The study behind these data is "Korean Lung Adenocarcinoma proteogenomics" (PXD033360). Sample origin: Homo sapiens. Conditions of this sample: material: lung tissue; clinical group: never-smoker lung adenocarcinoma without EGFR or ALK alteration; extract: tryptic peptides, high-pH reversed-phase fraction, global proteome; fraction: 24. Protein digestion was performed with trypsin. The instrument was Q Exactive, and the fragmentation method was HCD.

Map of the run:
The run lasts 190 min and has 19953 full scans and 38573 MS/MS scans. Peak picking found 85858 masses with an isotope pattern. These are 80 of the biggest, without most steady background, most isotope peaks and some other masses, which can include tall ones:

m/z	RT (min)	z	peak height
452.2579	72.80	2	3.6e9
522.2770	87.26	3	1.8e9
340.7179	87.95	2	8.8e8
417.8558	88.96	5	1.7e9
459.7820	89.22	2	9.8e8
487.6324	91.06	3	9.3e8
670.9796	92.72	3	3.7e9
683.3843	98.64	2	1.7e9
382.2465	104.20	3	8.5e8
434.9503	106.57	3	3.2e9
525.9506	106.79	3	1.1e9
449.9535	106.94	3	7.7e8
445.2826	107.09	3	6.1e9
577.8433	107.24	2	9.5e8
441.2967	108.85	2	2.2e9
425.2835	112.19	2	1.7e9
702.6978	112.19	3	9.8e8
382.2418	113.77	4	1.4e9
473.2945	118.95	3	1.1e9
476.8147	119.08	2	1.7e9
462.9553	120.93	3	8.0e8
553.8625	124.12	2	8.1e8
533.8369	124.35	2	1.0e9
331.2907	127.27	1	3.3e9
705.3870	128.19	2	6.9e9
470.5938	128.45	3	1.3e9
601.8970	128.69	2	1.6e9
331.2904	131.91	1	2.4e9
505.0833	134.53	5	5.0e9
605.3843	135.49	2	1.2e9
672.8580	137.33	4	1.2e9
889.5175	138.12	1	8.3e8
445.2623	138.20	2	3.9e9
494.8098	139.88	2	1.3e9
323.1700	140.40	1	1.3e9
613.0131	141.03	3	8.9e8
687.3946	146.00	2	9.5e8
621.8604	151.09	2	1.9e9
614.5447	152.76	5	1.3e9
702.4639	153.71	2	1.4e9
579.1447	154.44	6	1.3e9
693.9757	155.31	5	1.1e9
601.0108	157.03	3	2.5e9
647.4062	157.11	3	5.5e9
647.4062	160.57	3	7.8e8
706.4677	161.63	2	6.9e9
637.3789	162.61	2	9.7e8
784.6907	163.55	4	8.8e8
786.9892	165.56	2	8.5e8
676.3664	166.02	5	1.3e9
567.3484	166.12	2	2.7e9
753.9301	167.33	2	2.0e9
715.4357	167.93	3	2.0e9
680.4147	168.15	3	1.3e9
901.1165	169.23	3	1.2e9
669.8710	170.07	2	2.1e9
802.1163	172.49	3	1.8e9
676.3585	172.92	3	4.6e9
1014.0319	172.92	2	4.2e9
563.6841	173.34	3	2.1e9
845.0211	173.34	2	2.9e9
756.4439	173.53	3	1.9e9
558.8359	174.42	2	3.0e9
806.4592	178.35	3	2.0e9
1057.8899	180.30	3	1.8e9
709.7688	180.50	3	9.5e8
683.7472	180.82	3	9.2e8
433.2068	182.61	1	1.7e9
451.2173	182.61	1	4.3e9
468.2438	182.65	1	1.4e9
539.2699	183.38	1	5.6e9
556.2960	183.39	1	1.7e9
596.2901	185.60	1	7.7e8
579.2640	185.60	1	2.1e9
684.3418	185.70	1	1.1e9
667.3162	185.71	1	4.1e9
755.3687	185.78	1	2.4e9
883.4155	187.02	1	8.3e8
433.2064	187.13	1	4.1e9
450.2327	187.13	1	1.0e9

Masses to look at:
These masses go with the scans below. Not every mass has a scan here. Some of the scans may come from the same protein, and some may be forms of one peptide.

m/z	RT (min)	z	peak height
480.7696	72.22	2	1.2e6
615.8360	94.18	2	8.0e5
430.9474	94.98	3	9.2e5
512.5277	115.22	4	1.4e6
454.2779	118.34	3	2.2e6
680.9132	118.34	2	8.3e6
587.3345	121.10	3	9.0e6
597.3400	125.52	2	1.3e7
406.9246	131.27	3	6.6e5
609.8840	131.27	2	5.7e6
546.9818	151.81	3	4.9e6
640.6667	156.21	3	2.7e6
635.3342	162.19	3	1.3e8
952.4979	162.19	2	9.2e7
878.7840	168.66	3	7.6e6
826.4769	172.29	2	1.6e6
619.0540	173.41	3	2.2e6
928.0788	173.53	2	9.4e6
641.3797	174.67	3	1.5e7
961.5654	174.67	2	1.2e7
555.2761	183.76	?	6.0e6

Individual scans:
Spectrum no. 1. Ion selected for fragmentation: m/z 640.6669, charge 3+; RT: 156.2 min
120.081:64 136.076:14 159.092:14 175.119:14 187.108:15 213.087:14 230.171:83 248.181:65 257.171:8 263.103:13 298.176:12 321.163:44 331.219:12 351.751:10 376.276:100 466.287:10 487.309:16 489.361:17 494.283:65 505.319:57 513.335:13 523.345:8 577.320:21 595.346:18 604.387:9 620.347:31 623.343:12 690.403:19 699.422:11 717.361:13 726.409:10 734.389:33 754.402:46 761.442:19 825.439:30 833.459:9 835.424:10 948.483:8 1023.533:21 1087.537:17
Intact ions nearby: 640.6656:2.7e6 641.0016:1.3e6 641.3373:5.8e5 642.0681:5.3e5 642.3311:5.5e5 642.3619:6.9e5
Peak annotations: {"376.276": "y_1", "505.319": "y_2", "620.347": "y_3", "734.389": "y_4", "833.459": "y_5", "948.483": "y_6", "331.219": "b_1", "494.283": "b_2", "754.402": "b_4", "825.439": "b_5", "1087.537": "b_7", "487.309": "y_2-H2O", "717.361": "y_4-NH3", "577.320": "b_3-CH4SO", "690.403": "b_4-CH4SO", "761.442": "b_5-CH4SO", "1023.533": "b_7-CH4SO", "466.287": "a_2", "726.409": "a_4", "263.103": "int FD", "120.081": "immonium F", "136.076": "immonium Y", "230.171": "whole tag"}
Ranking: {"[TMT6plex]-TYM[Oxidation]LAFDVNDEK[TMT6plex]": "99%"}

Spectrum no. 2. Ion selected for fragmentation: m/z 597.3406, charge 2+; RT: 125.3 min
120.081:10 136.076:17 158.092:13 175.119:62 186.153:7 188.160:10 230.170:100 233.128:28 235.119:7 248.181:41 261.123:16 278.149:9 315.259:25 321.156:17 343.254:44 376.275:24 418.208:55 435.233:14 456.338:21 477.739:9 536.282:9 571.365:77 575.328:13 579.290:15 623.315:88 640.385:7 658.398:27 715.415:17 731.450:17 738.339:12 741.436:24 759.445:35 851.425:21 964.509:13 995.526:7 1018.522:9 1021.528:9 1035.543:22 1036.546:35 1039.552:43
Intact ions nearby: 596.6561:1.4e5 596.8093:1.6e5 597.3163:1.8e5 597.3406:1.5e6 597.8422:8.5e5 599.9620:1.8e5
Peak annotations: {"175.119": "y_1", "435.233": "y_3", "536.282": "y_4", "623.315": "y_5", "738.339": "y_6", "851.425": "y_7", "343.254": "b_1", "456.338": "b_2", "571.365": "b_3", "658.398": "b_4", "759.445": "b_5", "158.092": "y_1-NH3", "321.156": "y_2-NH3", "418.208": "y_3-NH3", "640.385": "b_4-H2O", "741.436": "b_5-H2O", "315.259": "a_1", "731.450": "a_5", "233.128": "int PY-CO", "261.123": "int PY", "136.076": "immonium Y", "230.170": "whole tag"}
Ranking: {"[TMT6plex]-LIDSTPYR": "99%"}

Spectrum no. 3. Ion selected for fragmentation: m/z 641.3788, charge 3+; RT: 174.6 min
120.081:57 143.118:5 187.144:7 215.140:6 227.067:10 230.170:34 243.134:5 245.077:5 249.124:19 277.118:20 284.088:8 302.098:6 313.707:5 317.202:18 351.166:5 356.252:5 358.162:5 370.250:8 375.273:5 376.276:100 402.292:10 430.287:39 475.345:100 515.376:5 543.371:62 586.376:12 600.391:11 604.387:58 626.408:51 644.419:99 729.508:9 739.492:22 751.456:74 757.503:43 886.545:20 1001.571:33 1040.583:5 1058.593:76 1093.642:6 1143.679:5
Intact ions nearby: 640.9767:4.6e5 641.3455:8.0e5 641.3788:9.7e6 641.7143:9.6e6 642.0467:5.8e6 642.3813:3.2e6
Peak annotations: {"376.276": "y_1", "475.345": "y_2", "604.387": "y_3", "751.456": "y_4", "317.202": "b_1", "430.287": "b_2", "543.371": "b_3", "644.419": "b_4", "757.503": "b_5", "886.545": "b_6", "1001.571": "b_7", "1058.593": "b_8", "586.376": "y_3-H2O", "626.408": "b_4-H2O", "739.492": "b_5-H2O", "1040.583": "b_8-H2O", "402.292": "a_2", "515.376": "a_3", "729.508": "a_5", "187.144": "int LT-CO", "215.140": "int LT", "227.067": "int ED-H2O", "243.134": "int IE", "245.077": "int ED", "249.124": "int FE-CO", "277.118": "int FE", "284.088": "int EDG-H2O", "302.098": "int EDG", "358.162": "int IED", "120.081": "immonium F", "230.170": "whole tag"}
Ranking: {"[TMT6plex]-SILTIEDGIFEVK[TMT6plex]": "99%"}

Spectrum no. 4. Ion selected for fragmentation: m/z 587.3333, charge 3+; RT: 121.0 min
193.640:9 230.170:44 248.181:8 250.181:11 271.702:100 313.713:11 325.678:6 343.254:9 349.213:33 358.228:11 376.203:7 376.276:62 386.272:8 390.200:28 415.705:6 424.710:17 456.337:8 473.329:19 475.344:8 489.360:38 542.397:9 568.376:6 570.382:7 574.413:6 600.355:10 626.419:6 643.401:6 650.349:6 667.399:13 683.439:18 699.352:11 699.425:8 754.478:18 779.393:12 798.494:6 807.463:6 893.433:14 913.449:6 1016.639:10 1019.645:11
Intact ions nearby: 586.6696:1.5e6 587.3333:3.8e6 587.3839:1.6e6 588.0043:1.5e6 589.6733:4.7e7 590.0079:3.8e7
Peak annotations: {"376.276": "y_1", "489.360": "y_2", "626.419": "y_3", "313.713": "y_3++", "683.439": "y_4", "754.478": "y_5", "386.272": "b_1", "193.640": "b_1++", "250.181": "b_2++", "650.349": "b_3", "325.678": "b_3++", "779.393": "b_4", "390.200": "b_4++", "893.433": "b_5", "230.170": "whole tag"}
Ranking: {"[TMT6plex]-RLC[Trioxidation]ENIAGHLK[TMT6plex]": "90%"}

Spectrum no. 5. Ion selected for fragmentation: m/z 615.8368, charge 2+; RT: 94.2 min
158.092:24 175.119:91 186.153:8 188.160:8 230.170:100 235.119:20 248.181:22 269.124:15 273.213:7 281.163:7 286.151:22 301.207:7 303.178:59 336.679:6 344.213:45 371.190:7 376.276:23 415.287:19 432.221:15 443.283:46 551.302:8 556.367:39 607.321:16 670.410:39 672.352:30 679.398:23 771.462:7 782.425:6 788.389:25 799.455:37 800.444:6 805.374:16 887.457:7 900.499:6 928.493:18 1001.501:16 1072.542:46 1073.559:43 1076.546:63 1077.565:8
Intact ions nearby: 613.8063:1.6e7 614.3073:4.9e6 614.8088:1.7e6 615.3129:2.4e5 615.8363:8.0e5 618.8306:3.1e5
Peak annotations: {"175.119": "y_1", "303.178": "y_2", "432.221": "y_3", "788.389": "y_6", "887.457": "y_7", "344.213": "b_1", "443.283": "b_2", "556.367": "b_3", "670.410": "b_4", "799.455": "b_5", "928.493": "b_6", "158.092": "y_1-NH3", "286.151": "y_2-NH3", "782.425": "b_5-NH3", "415.287": "a_2", "771.462": "a_5", "900.499": "a_6", "607.321": "parent-NH3++", "230.170": "whole tag"}
Ranking: {"[TMT6plex]-NVLNEEQR": "99%"}

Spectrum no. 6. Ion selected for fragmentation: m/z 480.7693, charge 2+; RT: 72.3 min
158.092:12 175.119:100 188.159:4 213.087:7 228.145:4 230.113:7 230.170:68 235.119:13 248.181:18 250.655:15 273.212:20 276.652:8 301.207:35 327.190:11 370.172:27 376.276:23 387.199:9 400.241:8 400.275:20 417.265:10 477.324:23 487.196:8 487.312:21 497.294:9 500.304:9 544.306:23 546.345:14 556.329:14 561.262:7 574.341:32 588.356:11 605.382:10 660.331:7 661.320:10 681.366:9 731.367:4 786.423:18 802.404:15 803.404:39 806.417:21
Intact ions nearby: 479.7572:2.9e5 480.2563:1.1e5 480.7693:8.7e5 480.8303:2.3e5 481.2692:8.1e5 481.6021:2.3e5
Peak annotations: {"175.119": "y_1", "387.199": "y_3", "561.262": "y_5", "660.331": "y_6", "301.207": "b_1", "400.275": "b_2", "487.312": "b_3", "574.341": "b_4", "786.423": "b_6", "158.092": "y_1-NH3", "370.172": "y_3-NH3", "556.329": "b_4-H2O", "273.212": "a_1", "546.345": "a_4", "213.087": "int PD", "230.170": "whole tag"}
Ranking: {"[TMT6plex]-AVSSPDR": "95%"}

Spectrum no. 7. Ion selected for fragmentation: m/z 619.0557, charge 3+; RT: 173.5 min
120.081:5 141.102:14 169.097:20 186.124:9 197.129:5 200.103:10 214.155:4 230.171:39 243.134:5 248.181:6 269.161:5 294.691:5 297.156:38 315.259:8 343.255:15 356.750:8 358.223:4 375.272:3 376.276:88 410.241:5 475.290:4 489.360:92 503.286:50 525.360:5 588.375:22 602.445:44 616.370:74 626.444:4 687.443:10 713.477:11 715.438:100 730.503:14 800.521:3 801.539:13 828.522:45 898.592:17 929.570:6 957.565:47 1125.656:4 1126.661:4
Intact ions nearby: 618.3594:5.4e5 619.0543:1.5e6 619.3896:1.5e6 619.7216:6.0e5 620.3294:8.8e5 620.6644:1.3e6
Peak annotations: {"376.276": "y_1", "489.360": "y_2", "602.445": "y_3", "730.503": "y_4", "801.539": "y_5", "898.592": "y_6", "343.255": "b_1", "503.286": "b_2", "616.370": "b_3", "715.438": "b_4", "828.522": "b_5", "957.565": "b_6", "1125.656": "b_8", "713.477": "y_4-NH3", "315.259": "a_1", "475.290": "a_2", "588.375": "a_3", "687.443": "a_4", "929.570": "a_6", "141.102": "int PA-CO", "169.097": "int PA", "200.103": "int AQ", "243.134": "int IE", "297.156": "int PAQ", "410.241": "int PAQL", "230.171": "whole tag", "1126.661": "b_8 13C"}
Ranking: {"[TMT6plex]-IC[Carbamidomethyl]IVIEPAQLLK[TMT6plex]": "99%"}

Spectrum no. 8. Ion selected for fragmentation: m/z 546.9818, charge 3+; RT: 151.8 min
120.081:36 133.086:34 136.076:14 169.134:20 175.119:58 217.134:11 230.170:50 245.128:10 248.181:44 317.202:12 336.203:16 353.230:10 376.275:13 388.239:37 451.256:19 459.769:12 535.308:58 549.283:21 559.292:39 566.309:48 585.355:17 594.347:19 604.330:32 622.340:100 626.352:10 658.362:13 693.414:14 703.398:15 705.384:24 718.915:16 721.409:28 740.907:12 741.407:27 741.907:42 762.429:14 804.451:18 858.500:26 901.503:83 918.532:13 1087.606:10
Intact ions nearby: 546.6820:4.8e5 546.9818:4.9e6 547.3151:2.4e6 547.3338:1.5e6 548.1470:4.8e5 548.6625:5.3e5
Peak annotations: {"175.119": "y_1", "566.309": "y_4", "918.532": "y_7", "459.769": "y_7++", "626.352": "y_10++", "317.202": "b_1", "388.239": "b_2", "535.308": "b_3", "622.340": "b_4", "721.409": "b_5", "549.283": "y_4-NH3", "705.384": "y_5-NH3", "804.451": "y_6-NH3", "901.503": "y_7-NH3", "451.256": "y_7-NH3++", "1087.606": "y_9-NH3", "604.330": "b_4-H2O", "703.398": "b_5-H2O", "594.347": "a_4", "693.414": "a_5", "217.134": "int PF-CO", "245.128": "int PF", "353.230": "int PVR", "120.081": "immonium F", "230.170": "whole tag"}
Ranking: {"[TMT6plex]-SAFSVPVRPFFR": "99%"}

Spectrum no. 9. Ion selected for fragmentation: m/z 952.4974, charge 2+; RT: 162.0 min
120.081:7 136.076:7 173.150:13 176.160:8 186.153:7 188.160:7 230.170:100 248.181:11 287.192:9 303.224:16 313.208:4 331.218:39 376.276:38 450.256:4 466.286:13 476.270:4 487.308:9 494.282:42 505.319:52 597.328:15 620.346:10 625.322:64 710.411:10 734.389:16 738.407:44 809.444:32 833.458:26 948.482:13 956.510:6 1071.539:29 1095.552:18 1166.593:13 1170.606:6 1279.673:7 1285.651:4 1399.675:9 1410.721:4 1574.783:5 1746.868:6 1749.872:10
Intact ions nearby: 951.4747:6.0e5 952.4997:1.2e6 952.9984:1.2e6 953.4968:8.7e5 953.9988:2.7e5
Against scan 1, the neutral mass is about 16.00 Da lighter. Recurring here: scan 1's b_1, b_2, y_1, y_2, y_3, y_4, y_5 and y_6. Shifted by that mass: scan 1's b_4 to 738.407, b_5 to 809.444, b_7 to 1071.539.
Peak annotations: {"376.276": "y_1", "505.319": "y_2", "620.346": "y_3", "734.389": "y_4", "833.458": "y_5", "948.482": "y_6", "1095.552": "y_7", "1166.593": "y_8", "1279.673": "y_9", "1410.721": "y_10", "331.218": "b_1", "494.282": "b_2", "625.322": "b_3", "738.407": "b_4", "809.444": "b_5", "956.510": "b_6", "1071.539": "b_7", "1170.606": "b_8", "1399.675": "b_10", "487.308": "y_2-H2O", "476.270": "b_2-H2O", "303.224": "a_1", "466.286": "a_2", "597.328": "a_3", "710.411": "a_4", "120.081": "immonium F", "136.076": "immonium Y", "230.170": "whole tag"}
Ranking: {"[TMT6plex]-TYMLAFDVNDEK[TMT6plex]": "99%"}

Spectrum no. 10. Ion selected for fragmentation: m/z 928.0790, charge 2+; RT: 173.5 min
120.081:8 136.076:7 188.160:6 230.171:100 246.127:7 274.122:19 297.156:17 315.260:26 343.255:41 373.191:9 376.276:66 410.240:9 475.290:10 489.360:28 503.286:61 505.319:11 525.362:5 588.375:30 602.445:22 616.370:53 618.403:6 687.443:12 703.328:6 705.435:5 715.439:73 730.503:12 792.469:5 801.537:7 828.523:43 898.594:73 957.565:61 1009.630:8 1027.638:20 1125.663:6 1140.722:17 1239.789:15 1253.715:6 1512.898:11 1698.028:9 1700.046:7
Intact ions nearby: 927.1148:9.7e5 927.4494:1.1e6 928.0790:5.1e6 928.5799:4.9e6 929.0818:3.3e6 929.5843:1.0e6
The same neutral mass as scan 7, in a different charge state and at about the same time. The peaks in common include that scan's b_6, b_8, y_1, y_2, y_3, y_4, y_5 and y_6.
Peak annotations: {"376.276": "y_1", "489.360": "y_2", "602.445": "y_3", "730.503": "y_4", "801.537": "y_5", "898.594": "y_6", "1027.638": "y_7", "1140.722": "y_8", "1239.789": "y_9", "1512.898": "y_11", "343.255": "b_1", "503.286": "b_2", "616.370": "b_3", "715.439": "b_4", "828.523": "b_5", "957.565": "b_6", "1125.663": "b_8", "1253.715": "b_9", "1009.630": "y_7-H2O", "505.319": "y_7-H2O++", "315.260": "a_1", "475.290": "a_2", "588.375": "a_3", "687.443": "a_4", "246.127": "int C[Carbamidomethyl]I-CO", "274.122": "int C[Carbamidomethyl]I", "297.156": "int PAQ", "373.191": "int C[Carbamidomethyl]IV", "410.240": "int PAQL", "230.171": "whole tag"}
Ranking: {"[TMT6plex]-IC[Carbamidomethyl]IVIEPAQLLK[TMT6plex]": "99%"}

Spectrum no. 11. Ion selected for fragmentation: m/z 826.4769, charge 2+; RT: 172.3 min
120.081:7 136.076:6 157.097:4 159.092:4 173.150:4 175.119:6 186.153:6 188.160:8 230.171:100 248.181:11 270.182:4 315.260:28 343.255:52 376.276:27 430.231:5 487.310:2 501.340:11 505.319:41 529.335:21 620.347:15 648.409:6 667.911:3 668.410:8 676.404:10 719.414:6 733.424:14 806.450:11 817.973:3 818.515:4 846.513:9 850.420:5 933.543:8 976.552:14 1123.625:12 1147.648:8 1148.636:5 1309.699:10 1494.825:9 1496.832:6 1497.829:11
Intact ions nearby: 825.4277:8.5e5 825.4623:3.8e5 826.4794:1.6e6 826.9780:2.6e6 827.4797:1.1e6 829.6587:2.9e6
Peak annotations: {"376.276": "y_1", "505.319": "y_2", "620.347": "y_3", "719.414": "y_4", "806.450": "y_5", "976.552": "y_7", "1123.625": "y_8", "1309.699": "y_9", "343.255": "b_1", "529.335": "b_2", "676.404": "b_3", "733.424": "b_4", "846.513": "b_5", "933.543": "b_6", "1147.648": "b_8", "487.310": "y_2-H2O", "315.260": "a_1", "501.340": "a_2", "648.409": "a_3", "818.515": "a_5", "817.973": "parent-NH3++", "120.081": "immonium F", "159.092": "immonium W", "230.171": "whole tag"}
Ranking: {"[TMT6plex]-LWFGLSVDEK[TMT6plex]": "99%"}

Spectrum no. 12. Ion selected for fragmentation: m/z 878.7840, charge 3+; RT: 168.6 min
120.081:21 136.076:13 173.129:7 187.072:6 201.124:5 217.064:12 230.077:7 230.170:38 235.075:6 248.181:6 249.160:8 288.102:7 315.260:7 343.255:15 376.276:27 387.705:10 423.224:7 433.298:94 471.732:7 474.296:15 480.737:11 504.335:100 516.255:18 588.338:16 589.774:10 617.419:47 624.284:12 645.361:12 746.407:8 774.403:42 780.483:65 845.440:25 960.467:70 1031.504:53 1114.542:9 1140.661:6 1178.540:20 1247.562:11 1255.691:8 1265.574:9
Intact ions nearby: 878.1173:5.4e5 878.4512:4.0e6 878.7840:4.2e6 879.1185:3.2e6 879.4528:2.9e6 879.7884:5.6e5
Peak annotations: -
Ranking: no peptide assigned

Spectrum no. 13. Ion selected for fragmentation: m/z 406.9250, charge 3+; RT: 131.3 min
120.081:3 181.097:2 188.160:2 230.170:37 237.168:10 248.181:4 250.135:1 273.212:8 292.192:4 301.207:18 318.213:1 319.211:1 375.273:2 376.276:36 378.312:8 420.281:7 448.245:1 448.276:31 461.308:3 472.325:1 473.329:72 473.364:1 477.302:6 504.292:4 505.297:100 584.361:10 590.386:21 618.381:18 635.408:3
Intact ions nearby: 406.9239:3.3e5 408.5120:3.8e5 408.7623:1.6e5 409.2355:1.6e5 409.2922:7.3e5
Peak annotations: {"376.276": "y_1", "473.329": "y_2", "237.168": "y_2++", "301.207": "b_1", "448.276": "b_2", "505.297": "b_3", "618.381": "b_4", "584.361": "y_3-NH3", "273.212": "a_1", "420.281": "a_2", "477.302": "a_3", "590.386": "a_4", "120.081": "immonium F", "230.170": "whole tag"}
Ranking: {"[TMT6plex]-AFGLQPK[TMT6plex]": "99%"}

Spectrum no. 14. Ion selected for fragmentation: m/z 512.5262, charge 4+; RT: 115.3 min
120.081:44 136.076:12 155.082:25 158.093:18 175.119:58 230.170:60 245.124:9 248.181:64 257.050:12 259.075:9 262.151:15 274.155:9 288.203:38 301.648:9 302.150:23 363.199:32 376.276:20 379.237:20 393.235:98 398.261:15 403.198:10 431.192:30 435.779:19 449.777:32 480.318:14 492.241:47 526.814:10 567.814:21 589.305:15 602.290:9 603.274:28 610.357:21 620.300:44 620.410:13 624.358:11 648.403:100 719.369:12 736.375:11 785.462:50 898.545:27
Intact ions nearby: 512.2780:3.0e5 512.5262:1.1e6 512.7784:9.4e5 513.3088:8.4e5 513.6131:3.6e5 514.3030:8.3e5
Peak annotations: {"175.119": "y_1", "262.151": "y_2", "363.199": "y_3", "492.241": "y_4", "620.300": "y_5", "719.369": "y_6", "398.261": "b_2", "648.403": "b_4", "785.462": "b_5", "393.235": "b_5++", "898.545": "b_6", "449.777": "b_6++", "526.814": "b_8++", "158.093": "y_1-NH3", "245.124": "y_2-NH3", "602.290": "y_5-H2O", "603.274": "y_5-NH3", "301.648": "y_5-H2O++", "620.410": "a_4", "155.082": "int PG", "302.150": "int PGF", "431.192": "int PGFE", "120.081": "immonium F", "230.170": "whole tag"}
Ranking: {"[TMT6plex]-PAIHHIPGFEVQETSR": "99%"}

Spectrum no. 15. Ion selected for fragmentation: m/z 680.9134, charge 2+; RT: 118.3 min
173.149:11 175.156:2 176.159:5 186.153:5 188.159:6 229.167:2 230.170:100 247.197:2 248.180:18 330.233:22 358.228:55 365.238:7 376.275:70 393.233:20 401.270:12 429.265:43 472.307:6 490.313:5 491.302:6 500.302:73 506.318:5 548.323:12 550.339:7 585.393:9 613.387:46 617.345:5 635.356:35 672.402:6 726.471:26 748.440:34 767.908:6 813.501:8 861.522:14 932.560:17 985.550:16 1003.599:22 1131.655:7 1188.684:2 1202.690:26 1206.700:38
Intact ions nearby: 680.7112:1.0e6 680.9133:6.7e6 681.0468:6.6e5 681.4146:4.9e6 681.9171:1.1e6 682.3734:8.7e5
Peak annotations: {"376.275": "y_1", "491.302": "y_2", "548.323": "y_3", "635.356": "y_4", "748.440": "y_5", "861.522": "y_6", "932.560": "y_7", "1003.599": "y_8", "358.228": "b_1", "429.265": "b_2", "500.302": "b_3", "613.387": "b_4", "726.471": "b_5", "813.501": "b_6", "985.550": "b_8", "617.345": "y_4-H2O", "330.233": "a_1", "401.270": "a_2", "472.307": "a_3", "585.393": "a_4", "672.402": "parent-NH3++", "230.170": "whole tag"}
Ranking: {"[TMT6plex]-QAAILSGDK[TMT6plex]": "99%"}

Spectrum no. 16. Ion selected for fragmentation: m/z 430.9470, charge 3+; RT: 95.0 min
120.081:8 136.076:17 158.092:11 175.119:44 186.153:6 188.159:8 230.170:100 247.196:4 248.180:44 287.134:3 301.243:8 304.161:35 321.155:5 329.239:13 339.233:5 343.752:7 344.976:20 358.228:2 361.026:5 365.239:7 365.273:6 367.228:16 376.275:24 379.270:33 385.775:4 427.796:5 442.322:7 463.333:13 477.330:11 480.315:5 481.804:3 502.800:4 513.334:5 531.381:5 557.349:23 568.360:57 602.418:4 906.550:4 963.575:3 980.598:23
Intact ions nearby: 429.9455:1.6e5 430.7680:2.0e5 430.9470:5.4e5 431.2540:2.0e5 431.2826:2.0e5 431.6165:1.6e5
Peak annotations: {"175.119": "y_1", "481.804": "y_6++", "329.239": "b_1", "343.752": "b_2++", "379.270": "b_3++", "427.796": "b_4++", "477.330": "b_5++", "158.092": "y_1-NH3", "321.155": "y_2-NH3", "301.243": "a_1", "136.076": "immonium Y", "230.170": "whole tag"}
Ranking: {"[TMT6plex]-VK[TMT6plex]APVYR": "99%"}

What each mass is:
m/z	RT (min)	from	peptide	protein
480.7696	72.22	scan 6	[TMT6plex]-AVSSPDR	BTN2A1
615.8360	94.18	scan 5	[TMT6plex]-NVLNEEQR	CAT
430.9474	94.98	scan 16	[TMT6plex]-VK[TMT6plex]APVYR	DYSF
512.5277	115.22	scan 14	[TMT6plex]-PAIHHIPGFEVQETSR	DYSF
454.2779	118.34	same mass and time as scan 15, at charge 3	[TMT6plex]-QAAILSGDK[TMT6plex]	HSPA8
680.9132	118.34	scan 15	[TMT6plex]-QAAILSGDK[TMT6plex]	HSPA8
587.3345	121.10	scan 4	[TMT6plex]-RLC[Trioxidation]ENIAGHLK[TMT6plex]	CAT
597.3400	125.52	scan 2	[TMT6plex]-LIDSTPYR	RPS8
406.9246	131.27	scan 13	[TMT6plex]-AFGLQPK[TMT6plex]	DYSF
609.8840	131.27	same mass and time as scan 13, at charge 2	[TMT6plex]-AFGLQPK[TMT6plex]	DYSF
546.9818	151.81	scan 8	[TMT6plex]-SAFSVPVRPFFR	BTN2A1
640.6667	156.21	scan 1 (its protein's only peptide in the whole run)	[TMT6plex]-TYM[Oxidation]LAFDVNDEK[TMT6plex]	ORM1 (rests on one peptide)
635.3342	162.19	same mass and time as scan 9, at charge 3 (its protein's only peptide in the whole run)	[TMT6plex]-TYMLAFDVNDEK[TMT6plex]	ORM1 (rests on one peptide)
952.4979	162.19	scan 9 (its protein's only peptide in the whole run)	[TMT6plex]-TYMLAFDVNDEK[TMT6plex]	ORM1 (rests on one peptide)
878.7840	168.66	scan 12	unassigned	-
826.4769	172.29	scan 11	[TMT6plex]-LWFGLSVDEK[TMT6plex]	DYSF
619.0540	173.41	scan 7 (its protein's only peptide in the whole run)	[TMT6plex]-IC[Carbamidomethyl]IVIEPAQLLK[TMT6plex]	TNS3 (rests on one peptide)
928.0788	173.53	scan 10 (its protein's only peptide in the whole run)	[TMT6plex]-IC[Carbamidomethyl]IVIEPAQLLK[TMT6plex]	TNS3 (rests on one peptide)
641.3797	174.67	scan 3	[TMT6plex]-SILTIEDGIFEVK[TMT6plex]	HSPA8 (or a close relative)
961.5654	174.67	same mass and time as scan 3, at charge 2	[TMT6plex]-SILTIEDGIFEVK[TMT6plex]	HSPA8 (or a close relative)
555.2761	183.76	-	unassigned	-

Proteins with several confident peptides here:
- Scans 3 and 15: 2 peptides of Heat shock cognate 71 kDa protein (HSPA8, P11142). These scans cover residues 208-220 and 376-384 of its 646 residues. 1 of the peptides could also come from a close relative.
- Scans 4 and 5: 2 peptides of Catalase (CAT, P04040). These scans cover residues 449-456 and 458-468 of its 527 residues.
- Scans 6 and 8: 2 peptides of Butyrophilin subfamily 2 member A1 (BTN2A1, Q7KYR7). These scans cover residues 433-439 and 478-489 of its 527 residues.
- Scans 11, 13, 14 and 16: 4 peptides of Dysferlin (DYSF, O75923). These scans cover residues 856-865, 1282-1297, 1587-1593 and 1711-1717 of its 2080 residues.